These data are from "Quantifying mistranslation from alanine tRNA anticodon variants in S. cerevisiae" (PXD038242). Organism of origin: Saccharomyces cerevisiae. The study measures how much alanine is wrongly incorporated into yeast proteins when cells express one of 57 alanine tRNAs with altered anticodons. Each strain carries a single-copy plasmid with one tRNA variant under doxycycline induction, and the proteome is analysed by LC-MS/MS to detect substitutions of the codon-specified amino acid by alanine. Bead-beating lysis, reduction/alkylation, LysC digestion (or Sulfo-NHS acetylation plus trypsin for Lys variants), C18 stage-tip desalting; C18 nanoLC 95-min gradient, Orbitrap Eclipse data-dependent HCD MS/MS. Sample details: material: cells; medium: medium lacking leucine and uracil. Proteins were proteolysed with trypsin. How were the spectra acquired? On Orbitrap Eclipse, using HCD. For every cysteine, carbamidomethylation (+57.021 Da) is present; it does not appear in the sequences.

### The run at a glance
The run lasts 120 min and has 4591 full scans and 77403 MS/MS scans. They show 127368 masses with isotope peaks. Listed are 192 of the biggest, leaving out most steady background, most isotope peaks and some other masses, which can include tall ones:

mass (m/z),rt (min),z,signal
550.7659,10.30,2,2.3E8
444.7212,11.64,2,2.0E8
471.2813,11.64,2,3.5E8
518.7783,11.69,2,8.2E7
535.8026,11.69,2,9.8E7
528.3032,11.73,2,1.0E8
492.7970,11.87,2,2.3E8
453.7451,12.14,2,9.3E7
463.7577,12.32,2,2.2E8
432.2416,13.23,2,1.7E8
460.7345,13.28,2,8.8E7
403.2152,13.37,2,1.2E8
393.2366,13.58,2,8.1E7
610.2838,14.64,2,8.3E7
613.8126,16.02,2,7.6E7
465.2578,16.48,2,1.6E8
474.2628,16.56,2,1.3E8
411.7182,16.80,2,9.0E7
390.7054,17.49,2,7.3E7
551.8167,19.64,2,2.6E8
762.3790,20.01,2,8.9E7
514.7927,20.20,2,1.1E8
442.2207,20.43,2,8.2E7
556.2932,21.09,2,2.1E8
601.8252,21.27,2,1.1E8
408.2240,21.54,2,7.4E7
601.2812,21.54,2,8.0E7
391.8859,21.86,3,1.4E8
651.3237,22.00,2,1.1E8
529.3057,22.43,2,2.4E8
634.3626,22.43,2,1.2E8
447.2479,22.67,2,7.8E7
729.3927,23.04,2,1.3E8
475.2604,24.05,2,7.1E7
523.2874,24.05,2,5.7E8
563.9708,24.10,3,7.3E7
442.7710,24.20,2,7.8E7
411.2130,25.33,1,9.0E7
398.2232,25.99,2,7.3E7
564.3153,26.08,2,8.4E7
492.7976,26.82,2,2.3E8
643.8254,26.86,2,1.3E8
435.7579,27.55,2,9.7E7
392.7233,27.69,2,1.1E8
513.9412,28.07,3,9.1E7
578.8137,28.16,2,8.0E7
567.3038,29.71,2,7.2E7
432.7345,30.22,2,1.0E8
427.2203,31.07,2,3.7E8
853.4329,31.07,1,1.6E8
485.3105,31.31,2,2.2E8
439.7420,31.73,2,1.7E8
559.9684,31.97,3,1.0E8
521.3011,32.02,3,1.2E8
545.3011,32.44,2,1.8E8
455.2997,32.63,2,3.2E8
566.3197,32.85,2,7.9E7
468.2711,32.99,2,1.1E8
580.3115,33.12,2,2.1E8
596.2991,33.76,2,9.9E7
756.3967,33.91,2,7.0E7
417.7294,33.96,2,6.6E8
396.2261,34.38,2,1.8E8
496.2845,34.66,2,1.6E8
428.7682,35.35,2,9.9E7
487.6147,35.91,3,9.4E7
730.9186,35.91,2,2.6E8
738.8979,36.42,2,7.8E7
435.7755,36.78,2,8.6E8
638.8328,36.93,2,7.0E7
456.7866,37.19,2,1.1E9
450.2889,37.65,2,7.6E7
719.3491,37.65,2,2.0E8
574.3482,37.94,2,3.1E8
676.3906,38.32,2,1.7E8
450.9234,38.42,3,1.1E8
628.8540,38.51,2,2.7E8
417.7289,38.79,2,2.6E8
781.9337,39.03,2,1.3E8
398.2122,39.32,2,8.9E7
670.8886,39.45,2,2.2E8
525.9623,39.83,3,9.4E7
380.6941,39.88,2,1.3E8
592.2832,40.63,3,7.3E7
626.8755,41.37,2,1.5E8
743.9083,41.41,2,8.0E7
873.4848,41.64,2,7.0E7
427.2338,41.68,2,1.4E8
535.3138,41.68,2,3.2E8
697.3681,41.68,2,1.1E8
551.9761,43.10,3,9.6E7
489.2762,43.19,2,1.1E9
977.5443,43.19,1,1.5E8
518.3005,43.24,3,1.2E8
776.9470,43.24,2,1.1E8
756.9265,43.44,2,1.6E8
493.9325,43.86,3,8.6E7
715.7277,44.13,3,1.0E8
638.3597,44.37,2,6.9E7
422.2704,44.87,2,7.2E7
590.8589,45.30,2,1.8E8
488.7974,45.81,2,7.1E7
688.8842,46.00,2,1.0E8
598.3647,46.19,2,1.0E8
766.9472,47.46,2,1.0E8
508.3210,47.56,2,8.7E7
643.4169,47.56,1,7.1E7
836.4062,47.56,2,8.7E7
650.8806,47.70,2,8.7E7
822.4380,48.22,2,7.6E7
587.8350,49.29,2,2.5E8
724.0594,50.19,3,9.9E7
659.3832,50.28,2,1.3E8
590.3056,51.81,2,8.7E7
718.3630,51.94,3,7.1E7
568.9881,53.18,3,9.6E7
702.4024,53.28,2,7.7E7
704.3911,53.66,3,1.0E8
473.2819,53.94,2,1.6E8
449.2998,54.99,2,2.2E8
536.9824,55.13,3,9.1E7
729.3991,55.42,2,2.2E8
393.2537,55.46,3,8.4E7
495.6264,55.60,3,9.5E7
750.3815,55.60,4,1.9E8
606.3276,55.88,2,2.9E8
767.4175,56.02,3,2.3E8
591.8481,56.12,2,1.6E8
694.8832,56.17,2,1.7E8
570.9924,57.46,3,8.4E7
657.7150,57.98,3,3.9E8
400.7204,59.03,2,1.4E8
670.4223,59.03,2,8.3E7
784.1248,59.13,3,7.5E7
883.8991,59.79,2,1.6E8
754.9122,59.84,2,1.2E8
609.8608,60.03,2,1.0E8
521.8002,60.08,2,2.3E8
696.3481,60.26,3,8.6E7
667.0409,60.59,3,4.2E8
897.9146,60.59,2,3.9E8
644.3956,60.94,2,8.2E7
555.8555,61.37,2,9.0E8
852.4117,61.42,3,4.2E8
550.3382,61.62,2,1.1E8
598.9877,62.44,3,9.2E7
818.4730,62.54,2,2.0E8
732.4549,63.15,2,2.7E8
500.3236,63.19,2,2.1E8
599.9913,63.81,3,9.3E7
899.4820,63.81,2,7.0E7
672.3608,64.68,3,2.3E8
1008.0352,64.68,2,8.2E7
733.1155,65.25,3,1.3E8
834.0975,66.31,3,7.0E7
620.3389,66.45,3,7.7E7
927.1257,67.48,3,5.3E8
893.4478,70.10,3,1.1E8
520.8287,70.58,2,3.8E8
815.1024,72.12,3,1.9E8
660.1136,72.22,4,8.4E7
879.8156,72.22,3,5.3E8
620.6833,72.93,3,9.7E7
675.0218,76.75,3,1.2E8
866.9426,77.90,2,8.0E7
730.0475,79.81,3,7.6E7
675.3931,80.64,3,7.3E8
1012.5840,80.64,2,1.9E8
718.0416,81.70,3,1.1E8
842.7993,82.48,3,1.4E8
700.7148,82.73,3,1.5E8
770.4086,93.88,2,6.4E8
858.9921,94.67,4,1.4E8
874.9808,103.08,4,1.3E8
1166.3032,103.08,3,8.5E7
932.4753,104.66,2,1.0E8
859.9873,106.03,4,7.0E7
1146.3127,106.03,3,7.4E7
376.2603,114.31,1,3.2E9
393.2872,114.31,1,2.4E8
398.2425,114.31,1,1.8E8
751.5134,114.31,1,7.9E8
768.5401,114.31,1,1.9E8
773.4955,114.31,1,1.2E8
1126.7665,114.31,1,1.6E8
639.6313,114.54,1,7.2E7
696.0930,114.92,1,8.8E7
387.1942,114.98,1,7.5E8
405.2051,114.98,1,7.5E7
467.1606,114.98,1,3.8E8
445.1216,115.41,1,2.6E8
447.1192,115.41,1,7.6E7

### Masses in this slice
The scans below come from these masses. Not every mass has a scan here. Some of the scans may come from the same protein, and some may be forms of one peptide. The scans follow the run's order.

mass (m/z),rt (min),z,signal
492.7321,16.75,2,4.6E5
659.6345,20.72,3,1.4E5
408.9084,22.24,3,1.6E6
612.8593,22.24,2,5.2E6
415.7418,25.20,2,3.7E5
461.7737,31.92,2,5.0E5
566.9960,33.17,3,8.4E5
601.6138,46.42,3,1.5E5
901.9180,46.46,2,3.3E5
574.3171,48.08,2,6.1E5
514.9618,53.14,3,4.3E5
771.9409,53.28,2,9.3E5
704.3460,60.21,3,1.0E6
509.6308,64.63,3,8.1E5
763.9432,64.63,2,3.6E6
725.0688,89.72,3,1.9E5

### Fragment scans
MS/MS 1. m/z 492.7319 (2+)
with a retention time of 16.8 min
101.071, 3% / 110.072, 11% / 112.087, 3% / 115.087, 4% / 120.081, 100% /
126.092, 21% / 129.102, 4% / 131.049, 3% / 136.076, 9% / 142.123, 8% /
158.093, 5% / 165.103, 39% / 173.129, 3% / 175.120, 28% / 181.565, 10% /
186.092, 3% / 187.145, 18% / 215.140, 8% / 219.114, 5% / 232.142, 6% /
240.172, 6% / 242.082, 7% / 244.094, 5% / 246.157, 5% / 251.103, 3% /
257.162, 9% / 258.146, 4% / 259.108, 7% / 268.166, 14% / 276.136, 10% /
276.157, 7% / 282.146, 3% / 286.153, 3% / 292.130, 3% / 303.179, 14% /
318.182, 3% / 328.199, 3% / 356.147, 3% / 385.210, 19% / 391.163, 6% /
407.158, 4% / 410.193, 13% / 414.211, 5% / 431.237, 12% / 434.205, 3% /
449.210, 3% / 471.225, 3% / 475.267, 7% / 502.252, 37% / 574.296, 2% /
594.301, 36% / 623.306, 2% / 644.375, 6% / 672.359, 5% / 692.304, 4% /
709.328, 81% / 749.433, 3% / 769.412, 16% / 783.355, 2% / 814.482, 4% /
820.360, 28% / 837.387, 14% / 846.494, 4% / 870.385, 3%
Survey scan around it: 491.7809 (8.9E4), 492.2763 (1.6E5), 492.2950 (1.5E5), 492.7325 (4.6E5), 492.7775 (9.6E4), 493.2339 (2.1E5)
Suggested sequence: FQDYQAGR
Estimated probability: 99%
Source protein: Nucleoporin NUP116/NSP116 (NUP116, Q02630)
Assigned peaks: {"y1": 175.120, "y2": 232.142, "y3": 303.179, "y4": 431.237, "y5": 594.301, "y6": 709.328, "y7": 837.387, "b2": 276.136, "b3": 391.163, "y1-NH3": 158.093, "y3-NH3": 286.153, "y4-NH3": 414.211, "y6-NH3": 692.304, "y7-NH3": 820.360, "y7-H2O²⁺": 410.193, "b2-NH3": 259.108, "internal QD": 244.094, "internal YQ": 292.130, "internal QDY": 407.158, "immonium Q": 101.071, "immonium R-NH3": 112.087, "immonium F": 120.081, "immonium Y": 136.076}

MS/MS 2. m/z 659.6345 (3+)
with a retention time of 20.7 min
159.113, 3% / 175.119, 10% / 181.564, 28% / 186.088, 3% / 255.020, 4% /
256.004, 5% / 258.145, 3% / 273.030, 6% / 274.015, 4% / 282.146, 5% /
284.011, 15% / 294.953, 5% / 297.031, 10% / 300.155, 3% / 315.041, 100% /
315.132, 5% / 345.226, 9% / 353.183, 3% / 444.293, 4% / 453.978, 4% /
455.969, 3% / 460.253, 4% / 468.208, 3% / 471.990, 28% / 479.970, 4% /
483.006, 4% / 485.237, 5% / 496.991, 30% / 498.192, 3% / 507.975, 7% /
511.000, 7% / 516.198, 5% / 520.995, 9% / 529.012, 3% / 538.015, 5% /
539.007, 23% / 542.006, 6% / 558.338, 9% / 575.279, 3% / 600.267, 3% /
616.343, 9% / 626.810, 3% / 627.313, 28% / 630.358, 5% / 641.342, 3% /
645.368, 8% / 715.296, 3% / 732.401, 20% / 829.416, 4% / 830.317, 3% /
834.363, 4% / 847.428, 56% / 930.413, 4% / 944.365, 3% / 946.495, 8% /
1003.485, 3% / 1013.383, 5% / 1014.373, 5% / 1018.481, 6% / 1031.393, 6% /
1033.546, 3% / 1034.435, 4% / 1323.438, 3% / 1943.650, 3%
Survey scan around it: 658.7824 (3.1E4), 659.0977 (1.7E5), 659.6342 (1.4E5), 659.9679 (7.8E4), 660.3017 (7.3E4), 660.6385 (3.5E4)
Suggested sequence: ANEK(ac)DDDNSVDSSNVK(ac)R
Estimated probability: 90%
Source protein: Pre-mRNA-splicing factor 6 (PRP6, P19735)
Assigned peaks: {"y1": 175.119, "y2": 345.226, "y3": 444.293, "y4": 558.338, "y5": 645.368, "y6": 732.401, "y7": 847.428, "y8": 946.495, "b2": 186.088, "b3": 315.132, "b4": 485.237, "b5": 600.267, "b6": 715.296, "b7": 830.317, "b8": 944.365, "b9": 1031.393, "b9²⁺": 516.198, "y7-H2O": 829.416, "b4-NH3": 468.208, "b9-H2O": 1013.383, "b9-NH3": 1014.373}

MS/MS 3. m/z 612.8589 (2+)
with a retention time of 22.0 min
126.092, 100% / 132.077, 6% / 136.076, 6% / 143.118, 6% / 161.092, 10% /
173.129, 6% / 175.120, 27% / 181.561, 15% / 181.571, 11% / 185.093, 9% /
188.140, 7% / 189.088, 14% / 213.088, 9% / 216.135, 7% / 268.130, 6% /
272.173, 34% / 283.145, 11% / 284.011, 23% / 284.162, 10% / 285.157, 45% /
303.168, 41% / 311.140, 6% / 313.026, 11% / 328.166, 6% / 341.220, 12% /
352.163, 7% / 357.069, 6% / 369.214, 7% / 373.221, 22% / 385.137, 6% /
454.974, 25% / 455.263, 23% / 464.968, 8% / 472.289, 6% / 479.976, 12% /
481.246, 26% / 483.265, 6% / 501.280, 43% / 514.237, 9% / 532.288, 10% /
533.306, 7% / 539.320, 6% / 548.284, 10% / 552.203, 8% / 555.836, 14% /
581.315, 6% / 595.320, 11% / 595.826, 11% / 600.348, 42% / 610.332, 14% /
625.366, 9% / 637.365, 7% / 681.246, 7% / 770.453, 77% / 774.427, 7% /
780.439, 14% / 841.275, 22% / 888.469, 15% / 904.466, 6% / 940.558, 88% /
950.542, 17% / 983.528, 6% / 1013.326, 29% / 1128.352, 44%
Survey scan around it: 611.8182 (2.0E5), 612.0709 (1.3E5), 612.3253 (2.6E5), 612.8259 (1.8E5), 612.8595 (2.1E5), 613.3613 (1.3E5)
Suggested sequence: LQVNK(ac)LQSPR
Estimated probability: 95%
Source protein: ATP-dependent DNA helicase MER3 (HFM1, P51979)
Assigned peaks: {"y1": 175.120, "y2": 272.173, "y5": 600.348, "y6": 770.453, "b3": 341.220, "b4": 455.263, "b5": 625.366, "immonium K(ac)-NH3": 126.092, "immonium K(ac)": 143.118}

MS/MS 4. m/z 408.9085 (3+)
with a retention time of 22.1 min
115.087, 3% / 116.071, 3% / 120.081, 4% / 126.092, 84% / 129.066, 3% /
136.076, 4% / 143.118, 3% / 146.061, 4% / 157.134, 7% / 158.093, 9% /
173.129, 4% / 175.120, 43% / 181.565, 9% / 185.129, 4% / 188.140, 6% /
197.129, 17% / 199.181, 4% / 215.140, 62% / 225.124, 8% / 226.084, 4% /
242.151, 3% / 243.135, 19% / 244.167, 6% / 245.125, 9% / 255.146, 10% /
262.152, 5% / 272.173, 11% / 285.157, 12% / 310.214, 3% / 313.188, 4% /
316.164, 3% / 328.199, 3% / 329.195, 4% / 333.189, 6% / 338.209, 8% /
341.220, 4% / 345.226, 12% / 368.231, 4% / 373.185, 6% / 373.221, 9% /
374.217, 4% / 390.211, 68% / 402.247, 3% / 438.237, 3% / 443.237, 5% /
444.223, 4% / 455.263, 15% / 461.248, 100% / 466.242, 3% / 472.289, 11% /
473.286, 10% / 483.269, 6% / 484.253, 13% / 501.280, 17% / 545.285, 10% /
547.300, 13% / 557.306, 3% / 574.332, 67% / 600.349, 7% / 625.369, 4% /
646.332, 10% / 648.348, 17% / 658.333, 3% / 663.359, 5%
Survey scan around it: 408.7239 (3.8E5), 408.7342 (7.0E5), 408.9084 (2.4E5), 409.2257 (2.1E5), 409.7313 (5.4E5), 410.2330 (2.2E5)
The same neutral mass as scan 3, in a different charge state and at about the same time. The peaks in common include that scan's b3, b4, b5, y1, y2 and y5.
Suggested sequence: LQVNK(ac)LQSPR
Estimated probability: 98%
Source protein: ATP-dependent DNA helicase MER3 (HFM1, P51979)
Assigned peaks: {"y1": 175.120, "y2": 272.173, "y5": 600.349, "b2": 242.151, "b3": 341.220, "b4": 455.263, "b5": 625.369, "b5²⁺": 313.188, "y1-NH3": 158.093, "y2-NH3": 255.146, "b2-NH3": 225.124, "b4-NH3": 438.237, "immonium K(ac)-NH3": 126.092, "immonium K(ac)": 143.118}
Likely interfering peptide: ELLAGASR/2 at m/z 408.73, with b2 243.135, y2 262.152, y3 333.189, y4 390.211, y5 461.248, y6 574.332

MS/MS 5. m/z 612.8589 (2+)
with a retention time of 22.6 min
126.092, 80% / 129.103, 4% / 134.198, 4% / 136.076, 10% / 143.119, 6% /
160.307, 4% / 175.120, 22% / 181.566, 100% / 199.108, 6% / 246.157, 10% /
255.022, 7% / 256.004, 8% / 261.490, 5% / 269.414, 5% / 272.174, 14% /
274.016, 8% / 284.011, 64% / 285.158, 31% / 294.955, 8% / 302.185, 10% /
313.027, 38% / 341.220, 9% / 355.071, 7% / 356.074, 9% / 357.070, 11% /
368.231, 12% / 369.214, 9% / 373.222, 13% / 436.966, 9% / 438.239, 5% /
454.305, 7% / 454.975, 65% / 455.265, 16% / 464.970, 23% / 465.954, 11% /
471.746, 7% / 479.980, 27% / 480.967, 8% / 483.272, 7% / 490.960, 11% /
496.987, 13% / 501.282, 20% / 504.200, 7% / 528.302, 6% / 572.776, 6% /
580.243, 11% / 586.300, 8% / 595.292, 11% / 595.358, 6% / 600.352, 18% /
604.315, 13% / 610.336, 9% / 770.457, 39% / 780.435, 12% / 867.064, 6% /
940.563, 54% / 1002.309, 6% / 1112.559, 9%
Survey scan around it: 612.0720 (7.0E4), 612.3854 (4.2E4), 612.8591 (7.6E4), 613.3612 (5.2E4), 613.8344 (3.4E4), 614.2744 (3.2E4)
Same precursor as scan 3. Shared peaks include that scan's b3, b4, y1, y2, y5 and y6.
Suggested sequence: LQVNK(ac)LQSPR
Estimated probability: 90%
Source protein: ATP-dependent DNA helicase MER3 (HFM1, P51979)
Assigned peaks: {"y1": 175.120, "y2": 272.174, "y5": 600.352, "y6": 770.457, "b3": 341.220, "b4": 455.265, "b4-NH3": 438.239, "immonium K(ac)-NH3": 126.092, "immonium K(ac)": 143.119}

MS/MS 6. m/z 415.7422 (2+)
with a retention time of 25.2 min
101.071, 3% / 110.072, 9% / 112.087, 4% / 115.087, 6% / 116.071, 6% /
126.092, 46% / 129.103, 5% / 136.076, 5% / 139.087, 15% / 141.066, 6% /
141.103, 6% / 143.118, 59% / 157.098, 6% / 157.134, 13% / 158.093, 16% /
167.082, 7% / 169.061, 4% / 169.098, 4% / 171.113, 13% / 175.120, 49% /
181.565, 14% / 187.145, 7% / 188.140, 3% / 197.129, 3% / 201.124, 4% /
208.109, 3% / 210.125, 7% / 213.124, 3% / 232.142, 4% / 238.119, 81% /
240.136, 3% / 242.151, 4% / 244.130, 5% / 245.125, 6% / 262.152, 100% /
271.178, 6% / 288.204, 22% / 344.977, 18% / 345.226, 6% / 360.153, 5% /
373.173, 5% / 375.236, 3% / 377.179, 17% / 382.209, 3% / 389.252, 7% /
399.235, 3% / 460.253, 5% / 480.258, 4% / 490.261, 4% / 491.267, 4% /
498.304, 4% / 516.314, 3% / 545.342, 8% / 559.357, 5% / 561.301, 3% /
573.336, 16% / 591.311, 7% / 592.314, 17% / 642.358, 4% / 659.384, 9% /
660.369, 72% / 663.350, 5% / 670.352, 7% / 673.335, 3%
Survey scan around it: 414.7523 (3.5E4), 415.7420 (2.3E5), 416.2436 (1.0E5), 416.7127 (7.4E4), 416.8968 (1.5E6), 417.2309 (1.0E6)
Suggested sequence: AVSGVELR
Estimated probability: 90%
Source protein: Ribonucleases P/MRP protein subunit POP7 (POP7, P38291)
Assigned peaks: {"y1": 175.120, "y2": 288.204, "y4": 516.314, "y5": 573.336, "y6": 660.369, "b2": 171.113, "y1-NH3": 158.093, "y2-NH3": 271.178, "y3-H2O": 399.235, "y4-H2O": 498.304, "y6-H2O": 642.358, "b3-H2O": 240.136, "a2": 143.118, "internal VSG": 244.130, "internal SGVE": 373.173, "immonium R-NH3": 112.087}

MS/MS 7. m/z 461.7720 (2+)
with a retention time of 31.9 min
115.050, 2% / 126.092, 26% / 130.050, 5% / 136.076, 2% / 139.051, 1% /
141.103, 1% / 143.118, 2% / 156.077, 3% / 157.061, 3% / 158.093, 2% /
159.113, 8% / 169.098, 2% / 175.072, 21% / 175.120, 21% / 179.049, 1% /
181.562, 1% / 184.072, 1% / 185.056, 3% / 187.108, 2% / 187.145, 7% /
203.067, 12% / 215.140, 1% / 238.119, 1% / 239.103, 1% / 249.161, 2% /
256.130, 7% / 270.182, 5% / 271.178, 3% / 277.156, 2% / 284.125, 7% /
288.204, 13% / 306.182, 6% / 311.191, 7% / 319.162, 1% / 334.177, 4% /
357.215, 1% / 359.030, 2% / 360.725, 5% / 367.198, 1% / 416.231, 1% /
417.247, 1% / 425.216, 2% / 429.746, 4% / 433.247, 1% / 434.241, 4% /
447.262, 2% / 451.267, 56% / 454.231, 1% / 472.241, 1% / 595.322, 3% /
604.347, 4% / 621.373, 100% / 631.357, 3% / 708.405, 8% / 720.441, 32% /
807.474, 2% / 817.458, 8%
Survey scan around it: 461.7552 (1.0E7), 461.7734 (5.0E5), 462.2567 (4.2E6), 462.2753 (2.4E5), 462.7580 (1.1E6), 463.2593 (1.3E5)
Suggested sequence: TILK(ac)SYR
Estimated probability: 35%
Close rivals: LTLYKER (prob. 25%)
The fragments do not clearly separate these candidates.
Source protein: Pre-mRNA-splicing factor 6 (PRP6, P19735), if the peptide is right
Assigned peaks for the first candidate: {"y1": 175.120, "y3": 425.216, "y4": 595.322, "y5": 708.405, "b2": 215.140, "y1-NH3": 158.093, "a2": 187.145, "immonium K(ac)-NH3": 126.092, "immonium Y": 136.076, "immonium K(ac)": 143.118}

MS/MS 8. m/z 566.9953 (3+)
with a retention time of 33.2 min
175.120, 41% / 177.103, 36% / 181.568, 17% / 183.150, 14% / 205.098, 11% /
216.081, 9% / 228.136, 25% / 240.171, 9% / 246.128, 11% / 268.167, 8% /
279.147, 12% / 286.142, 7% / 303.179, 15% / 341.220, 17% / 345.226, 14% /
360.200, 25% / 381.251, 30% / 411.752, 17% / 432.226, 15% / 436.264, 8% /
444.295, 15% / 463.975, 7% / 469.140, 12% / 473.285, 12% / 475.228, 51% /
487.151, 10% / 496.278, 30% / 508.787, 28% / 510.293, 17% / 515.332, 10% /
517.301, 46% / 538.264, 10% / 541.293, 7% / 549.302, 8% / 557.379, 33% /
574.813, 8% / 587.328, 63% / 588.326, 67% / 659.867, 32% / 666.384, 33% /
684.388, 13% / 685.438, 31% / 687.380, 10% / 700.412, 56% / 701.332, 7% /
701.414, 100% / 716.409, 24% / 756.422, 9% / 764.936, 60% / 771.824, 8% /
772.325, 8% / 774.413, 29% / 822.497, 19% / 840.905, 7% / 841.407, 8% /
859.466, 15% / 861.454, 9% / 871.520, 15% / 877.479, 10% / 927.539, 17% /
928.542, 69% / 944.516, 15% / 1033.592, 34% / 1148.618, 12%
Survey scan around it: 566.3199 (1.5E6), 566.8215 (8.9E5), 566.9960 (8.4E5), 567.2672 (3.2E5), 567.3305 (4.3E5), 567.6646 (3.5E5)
Suggested sequence: K(ac)PIK(ac)DPNHQLVK(ac)R
Estimated probability: 90%
Source protein: Nucleoporin NUP116/NSP116 (NUP116, Q02630)
Assigned peaks: {"y1": 175.120, "y2": 345.226, "y3": 444.295, "y4": 557.379, "y5": 685.438, "y6": 822.497, "y6²⁺": 411.752, "y8": 1033.592, "y8²⁺": 517.301, "y9": 1148.618, "y9²⁺": 574.813, "y10²⁺": 659.867, "y11²⁺": 716.409, "y12²⁺": 764.936, "y12³⁺": 510.293, "b2": 268.167, "b3": 381.251, "b5": 666.384, "b7": 877.479, "y8-NH3²⁺": 508.787, "y12-NH3²⁺": 756.422, "b7-H2O": 859.466, "a2": 240.171, "internal QLV": 341.220, "internal PIK(ac)D": 496.278}

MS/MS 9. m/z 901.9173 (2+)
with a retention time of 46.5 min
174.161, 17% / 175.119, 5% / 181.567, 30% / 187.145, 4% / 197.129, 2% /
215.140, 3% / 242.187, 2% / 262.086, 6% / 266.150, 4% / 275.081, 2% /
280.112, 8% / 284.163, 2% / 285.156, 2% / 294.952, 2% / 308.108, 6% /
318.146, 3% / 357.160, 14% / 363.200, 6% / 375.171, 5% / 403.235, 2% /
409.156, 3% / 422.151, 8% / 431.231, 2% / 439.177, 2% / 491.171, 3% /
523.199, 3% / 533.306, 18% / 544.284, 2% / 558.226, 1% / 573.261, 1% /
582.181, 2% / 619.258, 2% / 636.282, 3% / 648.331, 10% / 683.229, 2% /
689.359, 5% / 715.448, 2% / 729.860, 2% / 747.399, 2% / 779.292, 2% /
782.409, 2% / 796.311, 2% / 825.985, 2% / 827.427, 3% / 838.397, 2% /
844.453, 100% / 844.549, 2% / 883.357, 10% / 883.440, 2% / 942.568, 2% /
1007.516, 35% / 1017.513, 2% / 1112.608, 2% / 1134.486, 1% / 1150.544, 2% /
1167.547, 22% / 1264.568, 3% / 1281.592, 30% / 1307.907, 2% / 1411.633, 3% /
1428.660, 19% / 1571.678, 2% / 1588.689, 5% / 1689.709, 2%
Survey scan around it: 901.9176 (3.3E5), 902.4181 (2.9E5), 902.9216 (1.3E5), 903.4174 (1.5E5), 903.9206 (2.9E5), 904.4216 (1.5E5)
Suggested sequence: ITCFNCYPVDK(ac)STR
Estimated probability: 99%
Source protein: Nucleoporin NUP116/NSP116 (NUP116, Q02630)
Assigned peaks: {"y1": 175.119, "y3": 363.200, "y4": 533.306, "y5": 648.331, "y6": 747.399, "y7": 844.453, "y8": 1007.516, "y9": 1167.547, "y10": 1281.592, "y11": 1428.660, "y12": 1588.689, "b2": 215.140, "b3": 375.171, "b5": 636.282, "b6": 796.311, "y7-NH3": 827.427, "y10-NH3": 1264.568, "y11-NH3": 1411.633, "y12-NH3": 1571.678, "b2-H2O": 197.129, "b3-H2O": 357.160, "b5-NH3": 619.258, "b6-NH3": 779.292, "a2": 187.145, "internal TC": 262.086, "internal NC": 275.081, "internal CF-CO": 280.112, "internal CF": 308.108, "internal TCF": 409.156, "internal CFN": 422.151, "internal TCFN": 523.199, "internal CFNC": 582.181}

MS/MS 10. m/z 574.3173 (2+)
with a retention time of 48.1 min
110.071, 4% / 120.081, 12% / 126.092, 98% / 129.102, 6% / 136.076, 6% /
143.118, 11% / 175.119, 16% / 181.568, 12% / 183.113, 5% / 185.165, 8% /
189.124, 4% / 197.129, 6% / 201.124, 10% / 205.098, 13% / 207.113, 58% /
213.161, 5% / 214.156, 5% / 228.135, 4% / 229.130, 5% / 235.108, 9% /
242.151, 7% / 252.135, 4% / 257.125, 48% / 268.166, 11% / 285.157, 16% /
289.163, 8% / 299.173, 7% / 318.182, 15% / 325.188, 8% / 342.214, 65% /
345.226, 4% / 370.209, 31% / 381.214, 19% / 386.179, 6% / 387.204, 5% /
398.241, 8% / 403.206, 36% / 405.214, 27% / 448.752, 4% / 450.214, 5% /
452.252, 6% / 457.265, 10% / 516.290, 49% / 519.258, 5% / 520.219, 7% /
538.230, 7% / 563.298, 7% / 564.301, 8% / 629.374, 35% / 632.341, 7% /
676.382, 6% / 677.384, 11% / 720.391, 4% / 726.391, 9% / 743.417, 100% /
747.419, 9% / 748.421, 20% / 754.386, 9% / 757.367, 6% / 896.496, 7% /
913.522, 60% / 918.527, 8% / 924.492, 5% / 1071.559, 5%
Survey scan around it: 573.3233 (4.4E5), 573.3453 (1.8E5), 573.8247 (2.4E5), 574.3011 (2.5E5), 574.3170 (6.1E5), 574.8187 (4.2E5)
Suggested sequence: SFK(ac)NLINNR
Estimated probability: 99%
Source protein: Nucleoporin NUP116/NSP116 (NUP116, Q02630)
Assigned peaks: {"y1": 175.119, "y2": 289.163, "y3": 403.206, "y4": 516.290, "y5": 629.374, "y6": 743.417, "y7": 913.522, "y7²⁺": 457.265, "b2": 235.108, "b3": 405.214, "b4": 519.258, "b5": 632.341, "y3-NH3": 386.179, "y6-NH3": 726.391, "y7-NH3": 896.496, "y7-NH3²⁺": 448.752, "b3-H2O": 387.204, "a2": 207.113, "internal NL": 228.135, "internal K(ac)N": 285.157, "internal FK(ac)": 318.182, "internal K(ac)NL": 398.241, "immonium F": 120.081, "immonium K(ac)-NH3": 126.092, "immonium K(ac)": 143.118}

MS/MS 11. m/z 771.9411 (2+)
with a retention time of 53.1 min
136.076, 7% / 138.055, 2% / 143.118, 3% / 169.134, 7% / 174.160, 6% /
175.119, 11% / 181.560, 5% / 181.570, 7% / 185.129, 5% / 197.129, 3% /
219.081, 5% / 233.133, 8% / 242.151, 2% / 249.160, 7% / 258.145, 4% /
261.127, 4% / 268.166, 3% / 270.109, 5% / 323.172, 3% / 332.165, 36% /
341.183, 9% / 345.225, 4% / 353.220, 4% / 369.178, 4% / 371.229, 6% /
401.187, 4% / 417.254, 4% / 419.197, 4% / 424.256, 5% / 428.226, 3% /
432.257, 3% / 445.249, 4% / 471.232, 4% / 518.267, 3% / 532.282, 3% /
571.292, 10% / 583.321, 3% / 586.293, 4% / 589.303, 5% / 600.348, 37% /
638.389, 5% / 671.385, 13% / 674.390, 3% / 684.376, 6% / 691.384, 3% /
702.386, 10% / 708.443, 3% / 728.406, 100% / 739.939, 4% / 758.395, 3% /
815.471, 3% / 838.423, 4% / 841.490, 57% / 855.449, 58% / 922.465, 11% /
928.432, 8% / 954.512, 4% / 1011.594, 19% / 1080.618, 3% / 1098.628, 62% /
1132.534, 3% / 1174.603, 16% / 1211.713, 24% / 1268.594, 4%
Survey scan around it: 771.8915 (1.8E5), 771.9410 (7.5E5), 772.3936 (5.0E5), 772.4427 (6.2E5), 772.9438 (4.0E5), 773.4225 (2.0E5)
Suggested sequence: IAM(ox)ISK(ac)IGAPASGLR
Estimated probability: 99%
Source protein: Coatomer subunit alpha (COP1, P53622)
Assigned peaks: {"y1": 175.119, "y3": 345.225, "y4": 432.257, "y6": 600.348, "y7": 671.385, "y8": 728.406, "y9": 841.490, "y10": 1011.594, "y11": 1098.628, "y12": 1211.713, "b2": 185.129, "b3": 332.165, "b4": 445.249, "b5": 532.282, "b6": 702.386, "b7": 815.471, "y6-NH3": 583.321, "y11-H2O": 1080.618, "b3-CH4SO": 268.166, "b6-CH4SO": 638.389, "b6-H2O": 684.376, "a4": 417.254, "a6": 674.390, "precursor-CH4SO²⁺": 739.939, "internal AM(ox)": 219.081, "internal M(ox)I-CO": 233.133, "internal IGA": 242.151, "internal SK(ac)": 258.145, "internal M(ox)I": 261.127, "internal ISK(ac)-H2O": 353.220, "internal ISK(ac)": 371.229, "internal AM(ox)IS": 419.197, "internal M(ox)ISK(ac)": 518.267, "immonium K(ac)": 143.118}

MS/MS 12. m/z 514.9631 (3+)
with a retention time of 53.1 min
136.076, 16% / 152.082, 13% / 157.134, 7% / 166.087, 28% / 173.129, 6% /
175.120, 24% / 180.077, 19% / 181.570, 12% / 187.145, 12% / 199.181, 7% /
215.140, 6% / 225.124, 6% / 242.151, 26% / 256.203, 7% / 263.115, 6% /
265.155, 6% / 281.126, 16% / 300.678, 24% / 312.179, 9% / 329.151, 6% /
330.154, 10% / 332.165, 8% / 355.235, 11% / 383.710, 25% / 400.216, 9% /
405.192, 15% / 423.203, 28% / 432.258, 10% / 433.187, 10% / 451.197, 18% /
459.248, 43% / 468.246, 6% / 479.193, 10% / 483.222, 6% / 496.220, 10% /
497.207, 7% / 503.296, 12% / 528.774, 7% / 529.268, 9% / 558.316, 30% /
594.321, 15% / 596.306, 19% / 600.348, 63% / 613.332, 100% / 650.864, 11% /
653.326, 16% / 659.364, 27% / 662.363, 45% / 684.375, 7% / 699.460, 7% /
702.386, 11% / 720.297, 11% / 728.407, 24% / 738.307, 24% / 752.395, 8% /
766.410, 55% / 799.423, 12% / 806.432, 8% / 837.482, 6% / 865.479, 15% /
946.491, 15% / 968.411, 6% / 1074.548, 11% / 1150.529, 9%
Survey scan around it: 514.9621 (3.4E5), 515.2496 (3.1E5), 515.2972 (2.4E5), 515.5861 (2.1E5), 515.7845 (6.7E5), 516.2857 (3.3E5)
The same neutral mass as scan 11, at another charge and at about the same time. Shared peaks include scan 11's b3, b6, y1, y4, y6 and y8.
Suggested sequence: IAM(ox)ISK(ac)IGAPASGLR
Estimated probability: 99%
Source protein: Coatomer subunit alpha (COP1, P53622)
Assigned peaks: {"y1": 175.120, "y4": 432.258, "y5": 503.296, "y6": 600.348, "y6²⁺": 300.678, "y8": 728.407, "b3": 332.165, "b6": 702.386, "b6-H2O": 684.375, "a2": 157.134}

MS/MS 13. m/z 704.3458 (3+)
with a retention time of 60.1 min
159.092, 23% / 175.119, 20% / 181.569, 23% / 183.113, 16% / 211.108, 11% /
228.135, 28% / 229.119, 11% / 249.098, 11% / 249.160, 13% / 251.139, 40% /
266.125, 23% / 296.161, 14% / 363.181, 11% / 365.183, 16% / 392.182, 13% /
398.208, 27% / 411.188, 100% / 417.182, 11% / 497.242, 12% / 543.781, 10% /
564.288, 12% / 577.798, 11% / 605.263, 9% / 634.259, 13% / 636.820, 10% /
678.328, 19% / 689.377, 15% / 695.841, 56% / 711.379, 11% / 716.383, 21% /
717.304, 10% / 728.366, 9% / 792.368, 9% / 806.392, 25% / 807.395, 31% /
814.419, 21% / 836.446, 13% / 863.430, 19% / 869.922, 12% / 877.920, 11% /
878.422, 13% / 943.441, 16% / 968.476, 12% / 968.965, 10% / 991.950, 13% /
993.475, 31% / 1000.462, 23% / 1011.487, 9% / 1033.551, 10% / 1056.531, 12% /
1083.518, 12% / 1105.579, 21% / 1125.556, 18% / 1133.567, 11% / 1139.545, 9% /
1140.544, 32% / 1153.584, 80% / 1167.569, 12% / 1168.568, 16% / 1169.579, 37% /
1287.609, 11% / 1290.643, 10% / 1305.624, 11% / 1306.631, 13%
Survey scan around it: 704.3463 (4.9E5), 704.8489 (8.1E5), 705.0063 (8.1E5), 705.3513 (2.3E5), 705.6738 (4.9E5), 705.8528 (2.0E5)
Suggested sequence: no confident match

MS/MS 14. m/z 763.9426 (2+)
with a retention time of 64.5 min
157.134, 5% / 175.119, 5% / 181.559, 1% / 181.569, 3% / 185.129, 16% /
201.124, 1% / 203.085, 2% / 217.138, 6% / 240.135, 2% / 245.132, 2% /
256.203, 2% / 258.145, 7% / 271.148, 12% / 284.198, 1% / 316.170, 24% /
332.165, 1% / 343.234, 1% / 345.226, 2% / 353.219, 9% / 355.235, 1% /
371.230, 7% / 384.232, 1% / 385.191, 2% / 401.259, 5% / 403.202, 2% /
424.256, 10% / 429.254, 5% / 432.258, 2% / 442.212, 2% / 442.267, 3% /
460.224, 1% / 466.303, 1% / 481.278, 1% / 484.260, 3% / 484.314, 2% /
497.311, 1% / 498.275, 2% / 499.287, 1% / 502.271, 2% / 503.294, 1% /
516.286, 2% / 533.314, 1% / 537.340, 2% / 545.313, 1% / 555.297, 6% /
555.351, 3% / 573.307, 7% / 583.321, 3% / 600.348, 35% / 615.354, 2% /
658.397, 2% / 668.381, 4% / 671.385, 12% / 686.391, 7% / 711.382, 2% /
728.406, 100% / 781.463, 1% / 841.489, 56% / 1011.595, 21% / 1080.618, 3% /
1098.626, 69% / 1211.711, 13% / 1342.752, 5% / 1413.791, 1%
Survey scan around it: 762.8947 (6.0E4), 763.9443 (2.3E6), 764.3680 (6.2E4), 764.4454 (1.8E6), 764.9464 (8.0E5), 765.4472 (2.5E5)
Against scan 12, this peptide measures about 16.00 Da lighter. Shared peaks include scan 12's y1, y4, y5, y6 and y8. Moved by the same mass: that scan's b3 to 316.170, b6 to 686.391.
Suggested sequence: IAMISK(ac)IGAPASGLR
Estimated probability: 99%
Source protein: Coatomer subunit alpha (COP1, P53622)
Assigned peaks: {"y1": 175.119, "y3": 345.226, "y4": 432.258, "y5": 503.294, "y6": 600.348, "y7": 671.385, "y8": 728.406, "y9": 841.489, "y10": 1011.595, "y11": 1098.626, "y12": 1211.711, "y13": 1342.752, "y14": 1413.791, "b2": 185.129, "b3": 316.170, "b4": 429.254, "b5": 516.286, "b6": 686.391, "y6-NH3": 583.321, "y8-NH3": 711.382, "y11-H2O": 1080.618, "b5-H2O": 498.275, "b6-H2O": 668.381, "b7-H2O": 781.463, "a2": 157.134, "a4": 401.259, "a6": 658.397, "internal IS": 201.124, "internal AM": 203.085, "internal MI-CO": 217.138, "internal APA": 240.135, "internal MI": 245.132, "internal K(ac)I-CO": 256.203, "internal SK(ac)": 258.145, "internal K(ac)I": 284.198, "internal MIS": 332.165, "internal ISK(ac)-H2O": 353.219, "internal ISK(ac)": 371.230, "internal AMIS": 403.202, "internal ISK(ac)I": 484.314, "internal MISK(ac)": 502.271}

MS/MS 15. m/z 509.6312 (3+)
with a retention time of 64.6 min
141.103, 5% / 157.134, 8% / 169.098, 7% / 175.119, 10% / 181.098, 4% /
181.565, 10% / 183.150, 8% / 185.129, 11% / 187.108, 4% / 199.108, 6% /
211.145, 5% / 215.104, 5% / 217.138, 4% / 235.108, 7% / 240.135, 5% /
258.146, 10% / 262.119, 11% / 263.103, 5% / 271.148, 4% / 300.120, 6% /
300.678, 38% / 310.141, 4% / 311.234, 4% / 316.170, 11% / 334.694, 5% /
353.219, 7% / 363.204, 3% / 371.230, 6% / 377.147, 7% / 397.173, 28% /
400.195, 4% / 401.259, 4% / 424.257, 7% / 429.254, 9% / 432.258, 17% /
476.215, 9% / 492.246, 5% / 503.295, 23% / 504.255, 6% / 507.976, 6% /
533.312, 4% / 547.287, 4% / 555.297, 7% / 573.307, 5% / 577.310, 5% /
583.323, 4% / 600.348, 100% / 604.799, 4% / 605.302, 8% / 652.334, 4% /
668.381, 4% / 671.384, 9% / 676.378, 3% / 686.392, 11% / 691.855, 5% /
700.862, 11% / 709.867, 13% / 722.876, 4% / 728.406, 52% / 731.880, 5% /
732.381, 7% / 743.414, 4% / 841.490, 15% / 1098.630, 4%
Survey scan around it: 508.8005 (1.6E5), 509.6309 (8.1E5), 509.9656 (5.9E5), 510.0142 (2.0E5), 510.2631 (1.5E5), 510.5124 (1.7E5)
Same neutral mass as scan 14, in a different charge state and at about the same time. The peaks in common include scan 14's y1, y4, y5, y6, y7, y8, y9 and y11.
Suggested sequence: IAMISK(ac)IGAPASGLR
Estimated probability: 99%
Source protein: Coatomer subunit alpha (COP1, P53622)
Assigned peaks: {"y1": 175.119, "y4": 432.258, "y5": 503.295, "y6": 600.348, "y6²⁺": 300.678, "y7": 671.384, "y8": 728.406, "y9": 841.490, "y11": 1098.630, "b2": 185.129, "b3": 316.170, "b4": 429.254, "b6": 686.392, "y6-NH3": 583.323, "b6-H2O": 668.381, "b6-H2O²⁺": 334.694, "a2": 157.134, "a4": 401.259, "internal AP-CO": 141.103, "internal AP": 169.098, "internal APA": 240.135, "internal SK(ac)": 258.146, "internal ISK(ac)-H2O": 353.219, "internal ISK(ac)": 371.230}

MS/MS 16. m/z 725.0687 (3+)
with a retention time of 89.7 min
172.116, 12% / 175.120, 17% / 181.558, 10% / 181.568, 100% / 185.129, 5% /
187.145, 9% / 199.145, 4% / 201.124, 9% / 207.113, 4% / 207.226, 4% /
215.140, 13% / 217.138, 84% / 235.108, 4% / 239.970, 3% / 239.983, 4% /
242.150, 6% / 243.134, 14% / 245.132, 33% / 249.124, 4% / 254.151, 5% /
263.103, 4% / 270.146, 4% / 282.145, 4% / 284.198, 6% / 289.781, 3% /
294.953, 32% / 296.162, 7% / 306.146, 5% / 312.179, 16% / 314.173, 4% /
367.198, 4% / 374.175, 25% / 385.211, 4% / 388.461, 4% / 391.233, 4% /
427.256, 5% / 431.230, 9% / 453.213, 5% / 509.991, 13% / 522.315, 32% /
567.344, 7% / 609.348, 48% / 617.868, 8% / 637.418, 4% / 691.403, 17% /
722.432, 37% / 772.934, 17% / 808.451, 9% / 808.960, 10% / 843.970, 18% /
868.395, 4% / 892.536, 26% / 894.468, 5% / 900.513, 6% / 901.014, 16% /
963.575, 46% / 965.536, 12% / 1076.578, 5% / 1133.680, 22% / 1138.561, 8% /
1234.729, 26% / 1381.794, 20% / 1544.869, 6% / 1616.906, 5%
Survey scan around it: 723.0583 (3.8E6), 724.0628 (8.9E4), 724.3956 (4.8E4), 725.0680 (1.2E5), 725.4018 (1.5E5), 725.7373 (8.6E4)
Suggested sequence: MLELAAYFTK(ac)AK(ac)LSPIHR
Estimated probability: 90%
Source protein: Coatomer subunit alpha (COP1, P53622)
Assigned peaks: {"y1": 175.120, "y2": 312.179, "y4": 522.315, "y5": 609.348, "y6": 722.432, "y7": 892.536, "y8": 963.575, "y9": 1133.680, "y9²⁺": 567.344, "y10": 1234.729, "y10²⁺": 617.868, "y11": 1381.794, "y11²⁺": 691.403, "y12": 1544.869, "y12²⁺": 772.934, "y13²⁺": 808.451, "y14²⁺": 843.970, "y15²⁺": 900.513, "b2": 245.132, "b3": 374.175, "a2": 217.138, "internal LA": 185.129, "internal LS": 201.124, "internal AY-CO": 207.113, "internal LE-CO": 215.140, "internal AY": 235.108, "internal K(ac)A": 242.150, "internal LE": 243.134, "internal FT": 249.124, "internal K(ac)L": 284.198, "internal ELA-H2O": 296.162, "internal AAY": 306.146, "internal ELA": 314.173, "internal ELAA": 385.211, "internal LELA": 427.256, "internal AAYF": 453.213}

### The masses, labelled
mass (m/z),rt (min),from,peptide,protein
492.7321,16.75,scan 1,FQDYQAGR,NUP116
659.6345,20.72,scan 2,ANEK(ac)DDDNSVDSSNVK(ac)R,PRP6
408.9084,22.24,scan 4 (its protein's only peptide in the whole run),LQVNK(ac)LQSPR,HFM1 (rests on one peptide)
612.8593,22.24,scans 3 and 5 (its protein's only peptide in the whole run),LQVNK(ac)LQSPR,HFM1 (rests on one peptide)
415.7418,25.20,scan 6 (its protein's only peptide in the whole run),AVSGVELR,POP7 (rests on one peptide)
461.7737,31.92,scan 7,TILK(ac)SYR (only a guess),"PRP6, if the peptide is right"
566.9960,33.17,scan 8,K(ac)PIK(ac)DPNHQLVK(ac)R,NUP116
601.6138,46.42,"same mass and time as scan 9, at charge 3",ITCFNCYPVDK(ac)STR,NUP116
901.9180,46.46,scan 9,ITCFNCYPVDK(ac)STR,NUP116
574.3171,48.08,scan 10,SFK(ac)NLINNR,NUP116
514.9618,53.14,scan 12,IAM(ox)ISK(ac)IGAPASGLR,COP1
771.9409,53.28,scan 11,IAM(ox)ISK(ac)IGAPASGLR,COP1
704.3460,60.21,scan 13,no label,-
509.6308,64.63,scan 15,IAMISK(ac)IGAPASGLR,COP1
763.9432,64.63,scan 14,IAMISK(ac)IGAPASGLR,COP1
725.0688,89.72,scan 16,MLELAAYFTK(ac)AK(ac)LSPIHR,COP1

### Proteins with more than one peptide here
- Scans 1, 8, 9 and 10: 4 peptides of Nucleoporin NUP116/NSP116 (NUP116, Q02630). These scans cover residues 158-165, 854-862 and 1053-1079 of its 1113 residues.
- Scans 11, 12, 14, 15 and 16: 2 peptides of Coatomer subunit alpha (COP1, P53622). These scans cover residues 1065-1082 and 1184-1198 of its 1201 residues.